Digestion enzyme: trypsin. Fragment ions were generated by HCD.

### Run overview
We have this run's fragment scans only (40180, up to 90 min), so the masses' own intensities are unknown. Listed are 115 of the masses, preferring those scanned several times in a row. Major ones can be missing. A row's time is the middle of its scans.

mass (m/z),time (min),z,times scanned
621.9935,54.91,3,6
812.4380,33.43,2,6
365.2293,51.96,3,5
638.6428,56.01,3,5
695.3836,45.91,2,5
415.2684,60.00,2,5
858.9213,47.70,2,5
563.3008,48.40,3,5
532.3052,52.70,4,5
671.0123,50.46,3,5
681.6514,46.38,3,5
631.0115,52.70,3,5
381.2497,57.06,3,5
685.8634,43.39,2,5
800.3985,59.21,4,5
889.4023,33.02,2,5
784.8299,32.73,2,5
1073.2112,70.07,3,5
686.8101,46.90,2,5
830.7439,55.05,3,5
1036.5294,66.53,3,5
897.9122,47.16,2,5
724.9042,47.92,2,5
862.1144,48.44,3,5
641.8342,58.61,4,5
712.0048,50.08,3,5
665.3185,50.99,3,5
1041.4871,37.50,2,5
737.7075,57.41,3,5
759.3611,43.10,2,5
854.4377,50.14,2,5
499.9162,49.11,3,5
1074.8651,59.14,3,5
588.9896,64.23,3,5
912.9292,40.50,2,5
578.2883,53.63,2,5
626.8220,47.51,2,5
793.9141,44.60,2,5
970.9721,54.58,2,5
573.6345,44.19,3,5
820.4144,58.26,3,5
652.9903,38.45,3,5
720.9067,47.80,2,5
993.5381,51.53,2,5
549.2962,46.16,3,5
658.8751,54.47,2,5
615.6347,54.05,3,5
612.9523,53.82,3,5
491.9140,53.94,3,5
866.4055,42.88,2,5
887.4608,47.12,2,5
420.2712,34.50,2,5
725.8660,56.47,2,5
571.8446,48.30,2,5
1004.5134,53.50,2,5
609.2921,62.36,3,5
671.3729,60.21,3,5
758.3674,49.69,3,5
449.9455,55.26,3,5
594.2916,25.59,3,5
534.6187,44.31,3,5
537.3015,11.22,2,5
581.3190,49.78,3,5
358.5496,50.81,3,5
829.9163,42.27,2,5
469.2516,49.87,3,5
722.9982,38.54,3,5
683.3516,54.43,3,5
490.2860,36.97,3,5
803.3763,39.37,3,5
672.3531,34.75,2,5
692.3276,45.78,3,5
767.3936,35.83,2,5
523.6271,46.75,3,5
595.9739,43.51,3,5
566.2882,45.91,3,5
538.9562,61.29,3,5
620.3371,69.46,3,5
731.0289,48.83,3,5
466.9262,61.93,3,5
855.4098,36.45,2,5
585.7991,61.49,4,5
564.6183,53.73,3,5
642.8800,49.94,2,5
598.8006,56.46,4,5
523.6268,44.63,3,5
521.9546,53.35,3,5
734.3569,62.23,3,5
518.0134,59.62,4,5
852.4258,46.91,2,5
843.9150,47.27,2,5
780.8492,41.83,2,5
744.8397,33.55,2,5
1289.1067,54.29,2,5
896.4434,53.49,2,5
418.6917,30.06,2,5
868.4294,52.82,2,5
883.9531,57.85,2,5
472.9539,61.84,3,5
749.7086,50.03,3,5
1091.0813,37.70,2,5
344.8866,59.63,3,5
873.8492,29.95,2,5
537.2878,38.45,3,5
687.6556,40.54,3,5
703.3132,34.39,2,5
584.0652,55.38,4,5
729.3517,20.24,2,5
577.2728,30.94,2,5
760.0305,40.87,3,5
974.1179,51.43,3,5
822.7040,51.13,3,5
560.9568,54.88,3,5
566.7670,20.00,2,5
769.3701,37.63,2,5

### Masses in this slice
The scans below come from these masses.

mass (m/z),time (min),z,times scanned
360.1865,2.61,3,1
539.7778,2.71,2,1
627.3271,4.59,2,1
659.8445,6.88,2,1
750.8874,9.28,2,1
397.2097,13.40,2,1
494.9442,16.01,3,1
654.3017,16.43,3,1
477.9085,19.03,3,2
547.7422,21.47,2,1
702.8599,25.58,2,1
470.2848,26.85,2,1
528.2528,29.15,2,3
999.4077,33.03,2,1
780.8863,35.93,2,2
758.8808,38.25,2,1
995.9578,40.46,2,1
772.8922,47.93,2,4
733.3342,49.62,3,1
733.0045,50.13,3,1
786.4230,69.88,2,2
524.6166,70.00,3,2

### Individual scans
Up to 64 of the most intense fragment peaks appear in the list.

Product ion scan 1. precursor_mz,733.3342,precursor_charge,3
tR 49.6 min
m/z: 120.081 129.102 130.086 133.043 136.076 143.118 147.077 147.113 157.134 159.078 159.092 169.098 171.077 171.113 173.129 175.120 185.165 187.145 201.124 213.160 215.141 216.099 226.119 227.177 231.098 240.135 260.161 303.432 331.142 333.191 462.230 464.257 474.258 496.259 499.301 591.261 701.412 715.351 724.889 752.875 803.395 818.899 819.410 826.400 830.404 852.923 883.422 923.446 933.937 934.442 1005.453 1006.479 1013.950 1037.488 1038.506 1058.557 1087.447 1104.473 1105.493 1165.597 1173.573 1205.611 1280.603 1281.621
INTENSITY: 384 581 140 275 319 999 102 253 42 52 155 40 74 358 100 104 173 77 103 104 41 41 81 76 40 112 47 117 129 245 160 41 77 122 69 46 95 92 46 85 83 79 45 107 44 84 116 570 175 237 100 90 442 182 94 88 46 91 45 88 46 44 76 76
Leading candidate: AVC[+57.0215]TEDQLDKNPGC[+57.0215]LYWK as its M+1 isotope (probable)
Marked peaks: 147.113 [y1 +K], 333.191 [y2 +W], 496.259 [y3 +Y], 826.400 [y6 +GC[+57.0215]L], 923.446 [y7 +P], 462.230 [y7^2+], 1037.488 [y8 +N], 1165.597 [y9 +K], 1280.603 [y10 +D], 818.899 [y13^2+ +DQL], 883.422 [y14^2+ +E], 933.937 [y15^2+ +T], 1013.950 [y16^2+ +C[+57.0215]], 171.113 [b2 +AV], 331.142 [b3 +C[+57.0215]], 129.102 [y1-18], 130.086 [y1-17], 752.875 [y12-17^2+], 1005.453 [y16-17^2+], 143.118 [a2], 231.098 [internal TE], 591.261 [internal PGC[+57.0215]LY], 133.043 [C(cam) immonium], 136.076 [Y immonium], 159.092 [W immonium], 934.442 [y15^2+ iso1]

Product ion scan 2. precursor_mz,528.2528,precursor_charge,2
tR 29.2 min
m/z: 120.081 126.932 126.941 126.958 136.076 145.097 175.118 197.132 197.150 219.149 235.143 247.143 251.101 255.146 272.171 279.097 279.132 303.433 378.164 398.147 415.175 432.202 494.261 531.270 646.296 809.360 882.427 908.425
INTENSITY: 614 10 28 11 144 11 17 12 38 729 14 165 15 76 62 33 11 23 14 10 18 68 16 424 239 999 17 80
Leading candidate: FVYDVC[+57.0215]PR (confident)
Marked peaks: 175.118 [y1 +R], 272.171 [y2 +P], 432.202 [y3 +C[+57.0215]], 531.270 [y4 +V], 646.296 [y5 +D], 809.360 [y6 +Y], 908.425 [y7 +V], 247.143 [b2 +FV], 255.146 [y2-17], 415.175 [y3-17], 219.149 [a2], 251.101 [internal YD-28], 279.097 [internal YD], 378.164 [internal VYD], 120.081 [F immonium], 136.076 [Y immonium]

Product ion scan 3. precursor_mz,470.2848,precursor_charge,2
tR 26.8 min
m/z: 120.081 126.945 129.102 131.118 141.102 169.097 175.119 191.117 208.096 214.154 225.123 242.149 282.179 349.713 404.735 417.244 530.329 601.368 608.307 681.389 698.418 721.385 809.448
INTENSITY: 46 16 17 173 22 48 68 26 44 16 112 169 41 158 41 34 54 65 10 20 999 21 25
Leading candidate: IQPALLER (confident)
Marked peaks: 175.119 [y1 +R], 417.244 [y3 +LE], 530.329 [y4 +L], 601.368 [y5 +A], 698.418 [y6 +P], 349.713 [y6^2+], 242.149 [b2 +IQ], 681.389 [y6-17], 809.448 [y7-17], 404.735 [y7-18^2+], 225.123 [b2-17], 214.154 [a2], 141.102 [internal PA-28], 169.097 [internal PA], 282.179 [internal PAL]

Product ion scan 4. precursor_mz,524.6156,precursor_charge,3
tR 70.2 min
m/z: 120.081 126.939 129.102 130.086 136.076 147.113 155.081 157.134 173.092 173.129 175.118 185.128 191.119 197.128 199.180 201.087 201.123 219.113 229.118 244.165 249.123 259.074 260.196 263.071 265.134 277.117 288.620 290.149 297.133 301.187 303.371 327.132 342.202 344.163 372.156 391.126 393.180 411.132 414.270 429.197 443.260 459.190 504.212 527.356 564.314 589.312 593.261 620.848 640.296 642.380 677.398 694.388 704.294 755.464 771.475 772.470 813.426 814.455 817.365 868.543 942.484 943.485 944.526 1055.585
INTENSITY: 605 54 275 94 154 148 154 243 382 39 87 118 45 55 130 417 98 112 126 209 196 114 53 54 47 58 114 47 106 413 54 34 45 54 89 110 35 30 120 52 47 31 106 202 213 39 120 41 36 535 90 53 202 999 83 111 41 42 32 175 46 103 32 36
Leading candidate: AEIDM[+15.9949]QILDLLGPK (confident)
Marked peaks: 147.113 [y1 +K], 244.165 [y2 +P], 301.187 [y3 +G], 414.270 [y4 +L], 527.356 [y5 +L], 642.380 [y6 +D], 755.464 [y7 +L], 868.543 [y8 +I], 201.087 [b2 +AE], 429.197 [b4 +ID], 704.294 [b6 +M[+15.9949]Q], 129.102 [y1-18], 130.086 [y1-17], 640.296 [b6-64], 173.092 [a2], 155.081 [internal GP], 201.123 [internal ID-28], 229.118 [internal ID], 263.071 [internal DM[+15.9949]], 342.202 [internal ILD], 391.126 [internal DM[+15.9949]Q], 504.212 [internal IDM[+15.9949]Q]

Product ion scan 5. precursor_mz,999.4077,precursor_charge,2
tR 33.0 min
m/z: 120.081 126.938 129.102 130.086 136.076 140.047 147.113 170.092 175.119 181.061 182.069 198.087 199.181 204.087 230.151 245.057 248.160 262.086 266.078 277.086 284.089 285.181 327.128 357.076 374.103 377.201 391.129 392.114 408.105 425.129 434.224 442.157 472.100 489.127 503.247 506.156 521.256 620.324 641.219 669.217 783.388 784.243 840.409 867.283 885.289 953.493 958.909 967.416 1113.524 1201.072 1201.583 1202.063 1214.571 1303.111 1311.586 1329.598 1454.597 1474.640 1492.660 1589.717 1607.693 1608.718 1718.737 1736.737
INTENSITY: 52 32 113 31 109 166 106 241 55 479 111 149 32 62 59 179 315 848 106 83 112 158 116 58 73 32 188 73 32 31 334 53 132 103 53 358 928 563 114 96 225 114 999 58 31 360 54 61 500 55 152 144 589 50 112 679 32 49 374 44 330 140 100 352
Leading candidate: NM[+15.9949]EDYDTC[+57.0215]LGYVSGETK (confident)
Marked peaks: 147.113 [y1 +K], 248.160 [y2 +T], 377.201 [y3 +E], 434.224 [y4 +G], 521.256 [y5 +S], 620.324 [y6 +V], 783.388 [y7 +Y], 840.409 [y8 +G], 953.493 [y9 +L], 1113.524 [y10 +C[+57.0215]], 1214.571 [y11 +T], 1329.598 [y12 +D], 1492.660 [y13 +Y], 1607.693 [y14 +D], 1736.737 [y15 +E], 262.086 [b2 +NM[+15.9949]], 391.129 [b3 +E], 506.156 [b4 +D], 669.217 [b5 +Y], 784.243 [b6 +D], 885.289 [b7 +T], 129.102 [y1-18], 130.086 [y1-17], 230.151 [y2-18], 503.247 [y5-18], 1311.586 [y12-18], 1474.640 [y13-18], 198.087 [b2-64], 245.057 [b2-17], 327.128 [b3-64], 374.103 [b3-17], 442.157 [b4-64], 489.127 [b4-17], 867.283 [b7-18], 641.219 [a5], 277.086 [internal M[+15.9949]E], 392.114 [internal M[+15.9949]ED], 136.076 [Y immonium]

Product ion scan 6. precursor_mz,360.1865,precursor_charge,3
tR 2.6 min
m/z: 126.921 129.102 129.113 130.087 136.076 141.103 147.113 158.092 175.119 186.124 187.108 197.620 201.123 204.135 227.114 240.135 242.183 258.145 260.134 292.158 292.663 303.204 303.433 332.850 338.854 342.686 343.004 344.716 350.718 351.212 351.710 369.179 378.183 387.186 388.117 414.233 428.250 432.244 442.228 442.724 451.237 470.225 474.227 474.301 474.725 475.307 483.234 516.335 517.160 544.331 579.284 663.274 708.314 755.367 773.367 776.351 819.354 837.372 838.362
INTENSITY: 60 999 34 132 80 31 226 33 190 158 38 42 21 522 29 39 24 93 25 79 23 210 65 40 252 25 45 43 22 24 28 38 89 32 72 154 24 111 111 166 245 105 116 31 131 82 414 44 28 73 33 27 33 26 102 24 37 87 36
Leading candidate: LKEEM[+15.9949]EVGK (confident)
Marked peaks: 147.113 [y1 +K], 204.135 [y2 +G], 303.204 [y3 +V], 432.244 [y4 +E], 579.284 [y5 +M[+15.9949]], 708.314 [y6 +E], 837.372 [y7 +E], 483.234 [y8^2+ +K], 242.183 [b2 +LK], 776.351 [b6], 129.102 [y1-18], 130.087 [y1-17], 186.124 [y2-18], 187.108 [y2-17], 414.233 [y4-18], 773.367 [y7-64], 819.354 [y7-18], 451.237 [y8-64^2+], 474.227 [y8-18^2+], 474.725 [y8-17^2+], 338.854 [precursor-64^3+], 369.179 [internal KEE-18], 387.186 [internal KEE]

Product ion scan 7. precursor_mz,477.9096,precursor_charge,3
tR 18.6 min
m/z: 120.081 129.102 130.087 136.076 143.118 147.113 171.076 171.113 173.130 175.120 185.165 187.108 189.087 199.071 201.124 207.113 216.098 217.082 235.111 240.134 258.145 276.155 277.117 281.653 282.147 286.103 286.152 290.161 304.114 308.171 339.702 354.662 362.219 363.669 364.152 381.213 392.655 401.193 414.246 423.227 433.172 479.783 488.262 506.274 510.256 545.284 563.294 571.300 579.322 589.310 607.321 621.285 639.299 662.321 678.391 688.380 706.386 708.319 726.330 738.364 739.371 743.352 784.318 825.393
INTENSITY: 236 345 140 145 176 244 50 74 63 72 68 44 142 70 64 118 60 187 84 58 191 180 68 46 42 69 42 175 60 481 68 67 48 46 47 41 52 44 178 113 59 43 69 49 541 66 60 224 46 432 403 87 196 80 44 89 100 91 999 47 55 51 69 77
Leading candidate: GIHPTTVSESFEK (confident)
Marked peaks: 147.113 [y1 +K], 276.155 [y2 +E], 423.227 [y3 +F], 510.256 [y4 +S], 639.299 [y5 +E], 726.330 [y6 +S], 363.669 [y6^2+], 825.393 [y7 +V], 171.113 [b2 +GI], 308.171 [b3 +H], 506.274 [b5 +PT], 607.321 [b6 +T], 706.386 [b7 +V], 129.102 [y1-18], 130.087 [y1-17], 258.145 [y2-18], 621.285 [y5-18], 708.319 [y6-18], 354.662 [y6-18^2+], 290.161 [b3-18], 488.262 [b5-18], 589.310 [b6-18], 688.380 [b7-18], 143.118 [a2], 579.322 [a6], 678.391 [a7], 173.130 [internal TV-28], 187.108 [internal VS], 189.087 [internal SE-28], 199.071 [internal SE-18], 201.124 [internal TV], 217.082 [internal SE], 277.117 [internal FE], 286.103 [internal SES-18], 304.114 [internal SES], 364.152 [internal ESF], 120.081 [F immonium]

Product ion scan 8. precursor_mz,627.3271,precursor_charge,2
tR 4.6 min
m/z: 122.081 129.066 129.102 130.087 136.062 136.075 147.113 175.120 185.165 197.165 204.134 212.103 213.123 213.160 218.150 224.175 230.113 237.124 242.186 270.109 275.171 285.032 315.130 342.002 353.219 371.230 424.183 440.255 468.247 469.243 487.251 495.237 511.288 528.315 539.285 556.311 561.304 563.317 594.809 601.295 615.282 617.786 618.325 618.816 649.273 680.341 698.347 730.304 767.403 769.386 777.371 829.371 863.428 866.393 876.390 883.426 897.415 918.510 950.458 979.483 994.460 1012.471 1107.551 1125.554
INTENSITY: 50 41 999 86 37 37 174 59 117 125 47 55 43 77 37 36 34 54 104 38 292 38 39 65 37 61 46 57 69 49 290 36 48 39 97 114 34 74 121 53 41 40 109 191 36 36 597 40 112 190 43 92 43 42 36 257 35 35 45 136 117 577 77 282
Leading candidate: KIENAPNPDGAK (confident)
Marked peaks: 147.113 [y1 +K], 218.150 [y2 +A], 275.171 [y3 +G], 487.251 [y5 +PD], 601.295 [y6 +N], 698.347 [y7 +P], 769.386 [y8 +A], 883.426 [y9 +N], 1012.471 [y10 +E], 1125.554 [y11 +I], 242.186 [b2 +KI], 371.230 [b3 +E], 556.311 [b5 +NA], 767.403 [b7 +PN], 979.483 [b9 +PD], 1107.551 [b11 +GA], 129.102 [y1-18], 130.087 [y1-17], 469.243 [y5-18], 680.341 [y7-18], 866.393 [y9-17], 994.460 [y10-18], 224.175 [b2-18], 353.219 [b3-18], 468.247 [b4-17], 539.285 [b5-17], 528.315 [a5], 618.325 [precursor-18^2+], 618.816 [precursor-17^2+], 129.066 [internal GA], 212.103 [internal PN], 270.109 [internal PDG], 315.130 [internal ENA], 424.183 [internal PNPD]

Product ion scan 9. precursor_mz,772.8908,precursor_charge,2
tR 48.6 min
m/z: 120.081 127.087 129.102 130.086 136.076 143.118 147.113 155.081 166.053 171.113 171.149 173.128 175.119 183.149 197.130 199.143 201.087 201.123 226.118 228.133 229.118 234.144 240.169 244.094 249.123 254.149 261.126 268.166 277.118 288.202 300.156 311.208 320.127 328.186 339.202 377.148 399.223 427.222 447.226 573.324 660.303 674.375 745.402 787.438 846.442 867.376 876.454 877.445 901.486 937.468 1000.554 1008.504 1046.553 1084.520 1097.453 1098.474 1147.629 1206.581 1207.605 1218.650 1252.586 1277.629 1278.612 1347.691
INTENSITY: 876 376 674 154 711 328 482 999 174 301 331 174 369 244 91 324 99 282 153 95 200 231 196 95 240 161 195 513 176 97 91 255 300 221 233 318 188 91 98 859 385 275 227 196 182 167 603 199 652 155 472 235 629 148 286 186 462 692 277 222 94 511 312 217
Leading candidate: GPIAC[+57.0215]GIMATPSLEK (confident)
Marked peaks: 147.113 [y1 +K], 573.324 [y5], 674.375 [y6 +T], 745.402 [y7 +A], 876.454 [y8 +M], 1046.553 [y10 +GI], 1206.581 [y11 +C[+57.0215]], 1277.629 [y12 +A], 155.081 [b2 +GP], 268.166 [b3 +I], 339.202 [b4 +A], 129.102 [y1-18], 130.086 [y1-17], 127.087 [a2], 240.169 [a3], 311.208 [a4], 399.223 [internal TPSL], 427.222 [internal PSLE]

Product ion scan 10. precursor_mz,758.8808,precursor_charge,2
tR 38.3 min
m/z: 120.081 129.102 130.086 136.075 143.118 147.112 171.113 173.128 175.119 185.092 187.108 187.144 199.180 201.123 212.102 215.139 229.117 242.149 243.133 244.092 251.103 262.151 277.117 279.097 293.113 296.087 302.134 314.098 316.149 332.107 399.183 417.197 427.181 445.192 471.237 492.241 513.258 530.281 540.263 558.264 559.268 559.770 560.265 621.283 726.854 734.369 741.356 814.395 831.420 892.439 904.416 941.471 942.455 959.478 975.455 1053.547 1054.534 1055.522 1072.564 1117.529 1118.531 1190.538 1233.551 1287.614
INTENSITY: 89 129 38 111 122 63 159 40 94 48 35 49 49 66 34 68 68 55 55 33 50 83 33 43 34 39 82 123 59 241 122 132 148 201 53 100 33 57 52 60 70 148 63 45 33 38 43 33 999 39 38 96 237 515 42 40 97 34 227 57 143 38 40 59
Leading candidate: ESDLIQPLETESR (confident)
Marked peaks: 175.119 [y1 +R], 262.151 [y2 +S], 492.241 [y4 +TE], 621.283 [y5 +E], 734.369 [y6 +L], 831.420 [y7 +P], 959.478 [y8 +Q], 1072.564 [y9 +I], 332.107 [b3 +ESD], 445.192 [b4 +L], 814.395 [y7-17], 941.471 [y8-18], 942.455 [y8-17], 471.237 [y8-18^2+], 314.098 [b3-18], 427.181 [b4-18], 540.263 [b5-18], 417.197 [a4], 201.123 [internal DL-28], 215.139 [internal LE-28], 229.117 [internal DL], 242.149 [internal IQ], 243.133 [internal LE], 316.149 [internal SDL]

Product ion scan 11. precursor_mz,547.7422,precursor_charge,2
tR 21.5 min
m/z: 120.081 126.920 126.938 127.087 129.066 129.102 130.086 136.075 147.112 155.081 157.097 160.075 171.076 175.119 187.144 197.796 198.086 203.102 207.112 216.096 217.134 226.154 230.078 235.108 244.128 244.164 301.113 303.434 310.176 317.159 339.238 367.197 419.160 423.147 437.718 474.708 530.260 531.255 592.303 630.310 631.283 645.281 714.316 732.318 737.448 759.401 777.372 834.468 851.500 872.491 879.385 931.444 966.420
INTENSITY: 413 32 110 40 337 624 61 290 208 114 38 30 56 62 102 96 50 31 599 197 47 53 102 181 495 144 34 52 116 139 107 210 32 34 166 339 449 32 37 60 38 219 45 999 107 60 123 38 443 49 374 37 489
Leading candidate: GASFSDYGYK (confident)
Marked peaks: 147.112 [y1 +K], 310.176 [y2 +Y], 367.197 [y3 +G], 530.260 [y4 +Y], 645.281 [y5 +D], 732.318 [y6 +S], 879.385 [y7 +F], 966.420 [y8 +S], 129.066 [b2 +GA], 216.096 [b3 +S], 129.102 [y1-18], 130.086 [y1-17], 474.708 [y8-18^2+], 198.086 [b3-18], 207.112 [internal SF-28], 235.108 [internal SF], 423.147 [internal SDYG], 120.081 [F immonium], 136.075 [Y immonium]

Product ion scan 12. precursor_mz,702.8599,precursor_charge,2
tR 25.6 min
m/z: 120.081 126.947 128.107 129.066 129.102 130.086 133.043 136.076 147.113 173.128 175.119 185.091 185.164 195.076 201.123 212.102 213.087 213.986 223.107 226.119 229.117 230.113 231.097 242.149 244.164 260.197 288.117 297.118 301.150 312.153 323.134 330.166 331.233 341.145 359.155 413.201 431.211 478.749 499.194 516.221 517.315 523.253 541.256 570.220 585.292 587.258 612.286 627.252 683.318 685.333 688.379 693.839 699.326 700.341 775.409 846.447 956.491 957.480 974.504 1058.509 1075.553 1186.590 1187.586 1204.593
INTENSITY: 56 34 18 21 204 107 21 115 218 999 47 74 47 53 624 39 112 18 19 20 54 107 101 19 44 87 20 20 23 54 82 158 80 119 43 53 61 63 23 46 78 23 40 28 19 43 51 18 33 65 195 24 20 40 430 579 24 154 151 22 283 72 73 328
Leading candidate: TVETQASGNWAIK (confident)
Marked peaks: 147.113 [y1 +K], 260.197 [y2 +I], 331.233 [y3 +A], 517.315 [y4 +W], 688.379 [y6 +GN], 775.409 [y7 +S], 846.447 [y8 +A], 974.504 [y9 +Q], 1075.553 [y10 +T], 1204.593 [y11 +E], 201.123 [b2 +TV], 330.166 [b3 +E], 431.211 [b4 +T], 129.102 [y1-18], 130.086 [y1-17], 956.491 [y9-18], 957.480 [y9-17], 478.749 [y9-18^2+], 1186.590 [y11-18], 312.153 [b3-18], 413.201 [b4-18], 541.256 [b5-18], 699.326 [b7-18], 173.128 [a2], 212.102 [internal TQ-18], 213.087 [internal ET-18], 229.117 [internal VE], 230.113 [internal TQ], 231.097 [internal ET], 301.150 [internal TQA], 341.145 [internal ETQ-18], 359.155 [internal ETQ], 1187.586 [y11-18 iso1]

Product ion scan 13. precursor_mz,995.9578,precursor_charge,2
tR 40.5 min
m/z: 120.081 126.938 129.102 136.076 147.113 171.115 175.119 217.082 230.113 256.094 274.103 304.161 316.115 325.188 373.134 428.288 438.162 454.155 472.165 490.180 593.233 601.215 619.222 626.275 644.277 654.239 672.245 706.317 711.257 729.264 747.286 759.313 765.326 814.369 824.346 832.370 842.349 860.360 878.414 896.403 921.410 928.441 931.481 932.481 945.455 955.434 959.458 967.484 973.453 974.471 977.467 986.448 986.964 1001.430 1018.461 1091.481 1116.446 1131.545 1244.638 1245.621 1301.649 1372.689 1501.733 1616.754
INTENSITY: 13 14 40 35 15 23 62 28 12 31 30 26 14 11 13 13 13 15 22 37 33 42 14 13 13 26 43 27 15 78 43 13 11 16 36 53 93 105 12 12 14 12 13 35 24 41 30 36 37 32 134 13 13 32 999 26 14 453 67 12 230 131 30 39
Leading candidate: TDGTDEAGIIPSQIC[+57.0215]EER (confident)
Marked peaks: 175.119 [y1 +R], 304.161 [y2 +E], 593.233 [y4 +C[+57.0215]E], 706.317 [y5 +I], 921.410 [y7 +SQ], 1018.461 [y8 +P], 1131.545 [y9 +I], 1244.638 [y10 +I], 1301.649 [y11 +G], 1372.689 [y12 +A], 1501.733 [y13 +E], 1616.754 [y14 +D], 217.082 [b2 +TD], 274.103 [b3 +G], 490.180 [b5 +TD], 619.222 [b6 +E], 747.286 [b8 +AG], 860.360 [b9 +I], 973.453 [b10 +I], 1001.430 [y8-17], 256.094 [b3-18], 472.165 [b5-18], 601.215 [b6-18], 672.245 [b7-18], 729.264 [b8-18], 842.349 [b9-18], 955.434 [b10-18], 832.370 [a9], 945.455 [a10], 171.115 [internal GI], 316.115 [internal DEA], 373.134 [internal DEAG]

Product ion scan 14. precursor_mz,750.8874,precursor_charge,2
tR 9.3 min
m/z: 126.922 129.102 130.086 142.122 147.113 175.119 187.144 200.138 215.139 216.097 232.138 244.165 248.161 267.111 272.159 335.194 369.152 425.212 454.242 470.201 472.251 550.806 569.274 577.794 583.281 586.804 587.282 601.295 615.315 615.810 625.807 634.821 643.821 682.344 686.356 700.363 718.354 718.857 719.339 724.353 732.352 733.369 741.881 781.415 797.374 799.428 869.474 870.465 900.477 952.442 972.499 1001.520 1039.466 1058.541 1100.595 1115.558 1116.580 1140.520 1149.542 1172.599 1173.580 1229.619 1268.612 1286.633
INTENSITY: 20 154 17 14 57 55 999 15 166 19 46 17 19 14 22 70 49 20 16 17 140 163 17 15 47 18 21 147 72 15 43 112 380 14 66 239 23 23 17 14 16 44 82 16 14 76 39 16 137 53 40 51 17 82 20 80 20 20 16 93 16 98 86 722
Leading candidate: TIGGGGGTTVVEHSTK (confident)
Marked peaks: 147.113 [y1 +K], 248.161 [y2 +T], 335.194 [y3 +S], 472.251 [y4 +H], 700.363 [y6 +VE], 799.428 [y7 +V], 1001.520 [y9 +TT], 1058.541 [y10 +G], 1115.558 [y11 +G], 1172.599 [y12 +G], 586.804 [y12^2+], 1229.619 [y13 +G], 615.315 [y13^2+], 1286.633 [y14 +G], 643.821 [y14^2+], 215.139 [b2 +TI], 272.159 [b3 +G], 601.295 [b8], 900.477 [b11 +TVV], 129.102 [y1-18], 130.086 [y1-17], 454.242 [y4-18], 682.344 [y6-18], 781.415 [y7-18], 577.794 [y12-18^2+], 1268.612 [y14-18], 634.821 [y14-18^2+], 425.212 [b6-18], 583.281 [b8-18], 187.144 [a2], 244.165 [a3], 741.881 [precursor-18^2+], 216.097 [internal GGT], 267.111 [internal EH]

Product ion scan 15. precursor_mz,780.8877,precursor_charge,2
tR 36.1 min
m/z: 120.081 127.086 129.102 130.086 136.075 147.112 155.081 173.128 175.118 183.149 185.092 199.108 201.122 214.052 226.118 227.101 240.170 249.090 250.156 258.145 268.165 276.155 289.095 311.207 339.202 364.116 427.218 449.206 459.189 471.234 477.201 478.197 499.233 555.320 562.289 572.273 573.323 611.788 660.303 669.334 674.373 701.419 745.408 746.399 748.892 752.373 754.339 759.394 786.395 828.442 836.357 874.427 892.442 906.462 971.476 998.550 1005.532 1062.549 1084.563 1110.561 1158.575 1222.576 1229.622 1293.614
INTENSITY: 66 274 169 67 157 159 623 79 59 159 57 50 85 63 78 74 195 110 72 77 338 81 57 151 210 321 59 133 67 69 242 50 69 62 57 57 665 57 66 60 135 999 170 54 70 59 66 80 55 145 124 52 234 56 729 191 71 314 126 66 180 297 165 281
Against scan 9, the neutral mass is about 15.99 Da heavier. Shared peaks include that scan's b2, b3, b4, y1, y5, y6 and y7. Shifted by that mass: that scan's y8 to 892.442, y10 to 1062.549, y11 to 1222.576, y12 to 1293.614.
Leading candidate: GPIAC[+57.0215]GIM[+15.9949]ATPSLEK (probable)
Marked peaks: 147.112 [y1 +K], 276.155 [y2 +E], 573.323 [y5 +PSL], 674.373 [y6 +T], 745.408 [y7 +A], 892.442 [y8 +M[+15.9949]], 1005.532 [y9 +I], 1062.549 [y10 +G], 1222.576 [y11 +C[+57.0215]], 611.788 [y11^2+], 1293.614 [y12 +A], 752.373 [y14^2+ +PI], 155.081 [b2 +GP], 268.165 [b3 +I], 339.202 [b4 +A], 499.233 [b5 +C[+57.0215]], 669.334 [b7 +GI], 129.102 [y1-18], 130.086 [y1-17], 258.145 [y2-18], 828.442 [y8-64], 874.427 [y8-18], 998.550 [y10-64], 1158.575 [y11-64], 1229.622 [y12-64], 250.156 [b3-18], 127.086 [a2], 240.170 [a3], 311.207 [a4], 471.234 [a5], 748.892 [precursor-64^2+], 173.128 [internal SL-28], 185.092 [internal PS], 199.108 [internal TP], 201.122 [internal SL], 289.095 [internal AC[+57.0215]G], 427.218 [internal PSLE]

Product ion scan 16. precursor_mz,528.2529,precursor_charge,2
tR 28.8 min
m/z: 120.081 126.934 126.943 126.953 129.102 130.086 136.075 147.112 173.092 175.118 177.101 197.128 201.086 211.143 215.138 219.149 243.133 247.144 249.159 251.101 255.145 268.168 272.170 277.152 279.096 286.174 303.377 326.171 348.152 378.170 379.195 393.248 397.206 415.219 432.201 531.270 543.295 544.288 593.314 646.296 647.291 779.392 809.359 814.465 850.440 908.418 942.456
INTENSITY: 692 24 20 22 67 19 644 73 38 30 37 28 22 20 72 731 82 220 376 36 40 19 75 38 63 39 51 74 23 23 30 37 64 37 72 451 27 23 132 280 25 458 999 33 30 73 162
Same precursor as scan 2 and at about the same time. The peaks in common include scan 2's b2, y1, y2, y3, y4, y5, y6 and y7.
Leading candidate: FVYDVC[+57.0215]PR (confident)
Marked peaks: 175.118 [y1 +R], 272.170 [y2 +P], 432.201 [y3 +C[+57.0215]], 531.270 [y4 +V], 646.296 [y5 +D], 809.359 [y6 +Y], 908.418 [y7 +V], 247.144 [b2 +FV], 255.145 [y2-17], 219.149 [a2], 251.101 [internal YD-28], 279.096 [internal YD], 120.081 [F immonium], 136.075 [Y immonium]

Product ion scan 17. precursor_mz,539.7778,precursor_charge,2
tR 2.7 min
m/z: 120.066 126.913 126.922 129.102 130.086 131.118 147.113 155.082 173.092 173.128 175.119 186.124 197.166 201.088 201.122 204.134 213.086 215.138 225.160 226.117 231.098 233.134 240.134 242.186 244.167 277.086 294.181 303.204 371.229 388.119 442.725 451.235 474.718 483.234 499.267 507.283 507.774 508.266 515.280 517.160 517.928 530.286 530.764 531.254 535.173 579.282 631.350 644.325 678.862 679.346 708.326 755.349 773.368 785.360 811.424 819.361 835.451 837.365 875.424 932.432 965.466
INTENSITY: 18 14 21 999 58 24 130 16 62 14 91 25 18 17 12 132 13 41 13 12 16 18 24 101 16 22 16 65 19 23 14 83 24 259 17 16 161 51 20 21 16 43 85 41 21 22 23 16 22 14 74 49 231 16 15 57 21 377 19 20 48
The same neutral mass as scan 6, at another charge and at about the same time. The peaks in common include scan 6's b2, y1, y2, y3, y5, y6, y7 and y8^2+.
Leading candidate: LKEEM[+15.9949]EVGK (confident)
Marked peaks: 147.113 [y1 +K], 204.134 [y2 +G], 303.204 [y3 +V], 579.282 [y5 +M[+15.9949]E], 708.326 [y6 +E], 837.365 [y7 +E], 965.466 [y8 +K], 483.234 [y8^2+], 242.186 [b2 +LK], 371.229 [b3 +E], 875.424 [b7], 932.432 [b8 +G], 129.102 [y1-18], 130.086 [y1-17], 186.124 [y2-18], 515.280 [y5-64], 644.325 [y6-64], 773.368 [y7-64], 819.361 [y7-18], 451.235 [y8-64^2+], 474.718 [y8-17^2+], 225.160 [b2-17], 811.424 [b7-64], 507.774 [precursor-64^2+], 530.764 [precursor-18^2+], 531.254 [precursor-17^2+], 535.173 [internal EEM[+15.9949]E]

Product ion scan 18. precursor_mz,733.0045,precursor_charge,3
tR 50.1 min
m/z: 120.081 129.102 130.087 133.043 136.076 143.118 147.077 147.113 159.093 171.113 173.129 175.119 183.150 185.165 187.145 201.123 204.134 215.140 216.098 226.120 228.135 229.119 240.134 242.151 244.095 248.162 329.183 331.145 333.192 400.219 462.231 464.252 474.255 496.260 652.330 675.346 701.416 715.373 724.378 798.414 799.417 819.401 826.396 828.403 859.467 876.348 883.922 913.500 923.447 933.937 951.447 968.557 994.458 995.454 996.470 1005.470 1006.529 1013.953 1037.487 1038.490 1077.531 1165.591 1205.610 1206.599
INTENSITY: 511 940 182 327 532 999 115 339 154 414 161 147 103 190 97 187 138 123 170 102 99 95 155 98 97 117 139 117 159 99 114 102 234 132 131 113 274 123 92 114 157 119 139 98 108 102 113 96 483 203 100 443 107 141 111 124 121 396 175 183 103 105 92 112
Leading candidate: AVC[+57.0215]TEDQLDKNPGC[+57.0215]LYWK (confident)
Marked peaks: 147.113 [y1 +K], 333.192 [y2 +W], 496.260 [y3 +Y], 826.396 [y6 +GC[+57.0215]L], 923.447 [y7 +P], 462.231 [y7^2+], 1037.487 [y8 +N], 1165.591 [y9 +K], 933.937 [y15^2+], 1013.953 [y16^2+ +C[+57.0215]], 171.113 [b2 +AV], 331.145 [b3 +C[+57.0215]], 129.102 [y1-18], 130.087 [y1-17], 143.118 [a2], 133.043 [C(cam) immonium], 136.076 [Y immonium], 159.093 [W immonium], 1038.490 [y8 iso1]

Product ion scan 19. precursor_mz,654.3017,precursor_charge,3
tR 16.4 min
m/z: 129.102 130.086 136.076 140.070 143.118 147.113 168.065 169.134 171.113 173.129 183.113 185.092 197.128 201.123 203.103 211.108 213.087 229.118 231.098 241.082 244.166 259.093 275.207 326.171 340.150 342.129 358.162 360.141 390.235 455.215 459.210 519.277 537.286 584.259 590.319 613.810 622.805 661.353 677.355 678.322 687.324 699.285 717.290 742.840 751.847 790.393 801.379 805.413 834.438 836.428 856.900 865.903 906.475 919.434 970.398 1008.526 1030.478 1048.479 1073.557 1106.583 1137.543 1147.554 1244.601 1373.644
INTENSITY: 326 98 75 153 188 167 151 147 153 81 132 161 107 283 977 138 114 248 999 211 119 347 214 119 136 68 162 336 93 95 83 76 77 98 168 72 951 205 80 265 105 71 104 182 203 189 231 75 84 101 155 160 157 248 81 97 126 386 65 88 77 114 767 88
Leading candidate: TEEVEEPVEEEAAEDKK (confident)
Marked peaks: 147.113 [y1 +K], 275.207 [y2 +K], 390.235 [y3 +D], 519.277 [y4 +E], 590.319 [y5 +A], 661.353 [y6 +A], 790.393 [y7 +E], 919.434 [y8 +E], 1048.479 [y9 +E], 1147.554 [y10 +V], 1244.601 [y11 +P], 622.805 [y11^2+], 1373.644 [y12 +E], 687.324 [y12^2+], 751.847 [y13^2+ +E], 801.379 [y14^2+ +V], 865.903 [y15^2+ +E], 231.098 [b2 +TE], 360.141 [b3 +E], 459.210 [b4 +V], 717.290 [b6 +EE], 129.102 [y1-18], 130.086 [y1-17], 1030.478 [y9-18], 678.322 [y12-18^2+], 742.840 [y13-18^2+], 856.900 [y15-18^2+], 213.087 [b2-18], 342.129 [b3-18], 699.285 [b6-18], 203.103 [a2], 169.134 [internal PV-28], 197.128 [internal PV], 201.123 [internal EV-28], 211.108 [internal EV-18], 229.118 [internal EV], 241.082 [internal EE-18], 259.093 [internal EE], 326.171 [internal EPV], 340.150 [internal EEV-18], 358.162 [internal EEV], 455.215 [internal VEEP], 584.259 [internal PVEEE]

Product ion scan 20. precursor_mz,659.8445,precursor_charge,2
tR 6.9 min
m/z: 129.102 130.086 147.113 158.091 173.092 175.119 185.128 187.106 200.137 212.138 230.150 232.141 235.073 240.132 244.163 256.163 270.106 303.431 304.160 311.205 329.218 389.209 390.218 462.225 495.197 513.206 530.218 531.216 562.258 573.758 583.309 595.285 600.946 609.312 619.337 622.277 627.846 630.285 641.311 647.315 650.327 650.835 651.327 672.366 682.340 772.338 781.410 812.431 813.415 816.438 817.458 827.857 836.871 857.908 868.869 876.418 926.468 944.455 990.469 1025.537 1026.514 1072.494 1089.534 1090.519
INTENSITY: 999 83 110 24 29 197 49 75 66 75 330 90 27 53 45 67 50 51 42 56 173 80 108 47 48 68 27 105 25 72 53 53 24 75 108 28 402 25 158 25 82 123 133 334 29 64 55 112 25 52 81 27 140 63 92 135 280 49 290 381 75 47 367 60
Leading candidate: TKVNGM[+15.9949]PLTGER (confident)
Marked peaks: 175.119 [y1 +R], 304.160 [y2 +E], 462.225 [y4 +TG], 672.366 [y6 +PL], 876.418 [y8 +GM[+15.9949]], 990.469 [y9 +N], 1089.534 [y10 +V], 609.312 [y11^2+ +K], 230.150 [b2 +TK], 329.218 [b3 +V], 647.315 [b6 +NGM[+15.9949]], 158.091 [y1-17], 926.468 [y9-64], 1025.537 [y10-64], 1072.494 [y10-17], 212.138 [b2-18], 311.205 [b3-18], 630.285 [b6-17], 627.846 [precursor-64^2+], 650.835 [precursor-18^2+], 651.327 [precursor-17^2+]

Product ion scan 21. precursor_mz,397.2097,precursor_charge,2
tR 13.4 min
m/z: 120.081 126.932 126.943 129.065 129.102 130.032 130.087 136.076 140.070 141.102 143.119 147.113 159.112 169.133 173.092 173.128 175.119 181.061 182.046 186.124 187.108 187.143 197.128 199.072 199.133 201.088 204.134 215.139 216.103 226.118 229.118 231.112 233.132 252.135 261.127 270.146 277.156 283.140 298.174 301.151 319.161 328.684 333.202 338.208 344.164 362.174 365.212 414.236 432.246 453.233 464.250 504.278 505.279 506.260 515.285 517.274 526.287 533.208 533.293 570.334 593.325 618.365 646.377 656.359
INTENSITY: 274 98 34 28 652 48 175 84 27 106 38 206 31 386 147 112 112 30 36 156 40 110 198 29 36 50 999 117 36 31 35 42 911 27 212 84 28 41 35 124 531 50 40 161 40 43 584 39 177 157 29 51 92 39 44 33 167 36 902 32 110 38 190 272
Leading candidate: M[+15.9949]ITIDGK (confident)
Marked peaks: 147.113 [y1 +K], 204.134 [y2 +G], 319.161 [y3 +D], 432.246 [y4 +I], 533.293 [y5 +T], 646.377 [y6 +I], 261.127 [b2 +M[+15.9949]I], 362.174 [b3 +T], 129.102 [y1-18], 130.087 [y1-17], 186.124 [y2-18], 187.108 [y2-17], 301.151 [y3-18], 414.236 [y4-18], 515.285 [y5-18], 197.128 [b2-64], 298.174 [b3-64], 344.164 [b3-18], 526.287 [b5-64], 233.132 [a2], 365.212 [precursor-64^2+], 187.143 [internal IT-28], 215.139 [internal IT], 229.118 [internal ID]

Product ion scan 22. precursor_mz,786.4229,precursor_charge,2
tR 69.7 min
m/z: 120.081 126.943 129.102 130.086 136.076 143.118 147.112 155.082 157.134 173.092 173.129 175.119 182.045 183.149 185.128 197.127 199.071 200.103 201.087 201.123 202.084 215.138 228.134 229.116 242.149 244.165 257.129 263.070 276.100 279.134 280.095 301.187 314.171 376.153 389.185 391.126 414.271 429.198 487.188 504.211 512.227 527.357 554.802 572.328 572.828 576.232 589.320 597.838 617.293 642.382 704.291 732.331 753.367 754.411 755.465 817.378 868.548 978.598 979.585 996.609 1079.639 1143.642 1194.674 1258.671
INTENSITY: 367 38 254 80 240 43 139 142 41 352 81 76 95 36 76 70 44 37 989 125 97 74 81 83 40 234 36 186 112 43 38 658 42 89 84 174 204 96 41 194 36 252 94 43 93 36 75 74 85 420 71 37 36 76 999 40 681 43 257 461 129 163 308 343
The same neutral mass as scan 4, in a different charge state and at about the same time. The peaks in common include scan 4's y1, y2, y3, y4, y5, y6, y7 and y8.
Leading candidate: AEIDM[+15.9949]QILDLLGPK (confident)
Marked peaks: 147.112 [y1 +K], 244.165 [y2 +P], 301.187 [y3 +G], 414.271 [y4 +L], 527.357 [y5 +L], 642.382 [y6 +D], 755.465 [y7 +L], 868.548 [y8 +I], 996.609 [y9 +Q], 1143.642 [y10 +M[+15.9949]], 572.328 [y10^2+], 1258.671 [y11 +D], 201.087 [b2 +AE], 314.171 [b3 +I], 429.198 [b4 +D], 576.232 [b5 +M[+15.9949]], 704.291 [b6 +Q], 817.378 [b7 +I], 129.102 [y1-18], 130.086 [y1-17], 978.598 [y9-18], 979.585 [y9-17], 1079.639 [y10-64], 1194.674 [y11-64], 173.092 [a2], 155.082 [internal GP], 201.123 [internal ID-28], 229.116 [internal ID], 242.149 [internal QI], 263.070 [internal DM[+15.9949]], 276.100 [internal M[+15.9949]Q], 376.153 [internal IDM[+15.9949]], 389.185 [internal M[+15.9949]QI], 391.126 [internal DM[+15.9949]Q], 504.211 [internal IDM[+15.9949]Q]

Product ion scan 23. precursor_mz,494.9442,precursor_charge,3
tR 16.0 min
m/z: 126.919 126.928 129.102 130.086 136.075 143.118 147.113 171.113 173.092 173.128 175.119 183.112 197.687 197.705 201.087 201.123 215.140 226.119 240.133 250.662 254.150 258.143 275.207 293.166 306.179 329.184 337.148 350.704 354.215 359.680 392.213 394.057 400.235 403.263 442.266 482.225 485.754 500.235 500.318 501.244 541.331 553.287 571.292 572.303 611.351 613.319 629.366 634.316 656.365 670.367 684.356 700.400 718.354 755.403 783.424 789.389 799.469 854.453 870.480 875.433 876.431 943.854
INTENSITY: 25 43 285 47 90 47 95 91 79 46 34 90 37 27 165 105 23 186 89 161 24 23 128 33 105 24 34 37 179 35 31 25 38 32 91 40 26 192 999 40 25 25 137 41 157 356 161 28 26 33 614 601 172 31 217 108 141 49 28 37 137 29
Leading candidate: [+42.0106]-AEKEIAVAEPQKK (confident)
Marked peaks: 147.113 [y1 +K], 275.207 [y2 +K], 403.263 [y3 +Q], 500.318 [y4 +P], 250.662 [y4^2+], 629.366 [y5 +E], 700.400 [y6 +A], 350.704 [y6^2+], 799.469 [y7 +V], 400.235 [y7^2+], 500.235 [b4], 613.319 [b5 +I], 684.356 [b6 +A], 783.424 [b7 +V], 392.213 [b7^2+], 854.453 [b8 +A], 129.102 [y1-18], 130.086 [y1-17], 611.351 [y5-18], 306.179 [y5-18^2+], 482.225 [b4-18], 656.365 [a6], 143.118 [internal AV-28], 171.113 [internal AV], 173.092 [internal AE-28], 201.087 [internal AE], 226.119 [internal PQ], 240.133 [internal EK-18], 258.143 [internal EK], 354.215 [internal PQK], 442.266 [internal KEIA]

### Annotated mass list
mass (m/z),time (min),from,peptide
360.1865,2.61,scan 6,LKEEM[+15.9949]EVGK
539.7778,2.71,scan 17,LKEEM[+15.9949]EVGK
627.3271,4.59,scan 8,KIENAPNPDGAK
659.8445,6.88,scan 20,TKVNGM[+15.9949]PLTGER
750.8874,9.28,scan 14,TIGGGGGTTVVEHSTK
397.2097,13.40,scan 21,M[+15.9949]ITIDGK
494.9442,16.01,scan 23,[+42.0106]-AEKEIAVAEPQKK
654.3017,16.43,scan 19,TEEVEEPVEEEAAEDKK
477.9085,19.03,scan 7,GIHPTTVSESFEK
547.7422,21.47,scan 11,GASFSDYGYK
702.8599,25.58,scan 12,TVETQASGNWAIK
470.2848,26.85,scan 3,IQPALLER
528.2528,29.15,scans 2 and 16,FVYDVC[+57.0215]PR
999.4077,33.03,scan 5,NM[+15.9949]EDYDTC[+57.0215]LGYVSGETK
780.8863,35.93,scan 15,GPIAC[+57.0215]GIM[+15.9949]ATPSLEK
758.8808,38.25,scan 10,ESDLIQPLETESR
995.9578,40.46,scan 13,TDGTDEAGIIPSQIC[+57.0215]EER
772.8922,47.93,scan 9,GPIAC[+57.0215]GIMATPSLEK
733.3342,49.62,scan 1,AVC[+57.0215]TEDQLDKNPGC[+57.0215]LYWK as its M+1 isotope
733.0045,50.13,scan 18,AVC[+57.0215]TEDQLDKNPGC[+57.0215]LYWK
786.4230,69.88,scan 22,AEIDM[+15.9949]QILDLLGPK
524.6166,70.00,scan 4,AEIDM[+15.9949]QILDLLGPK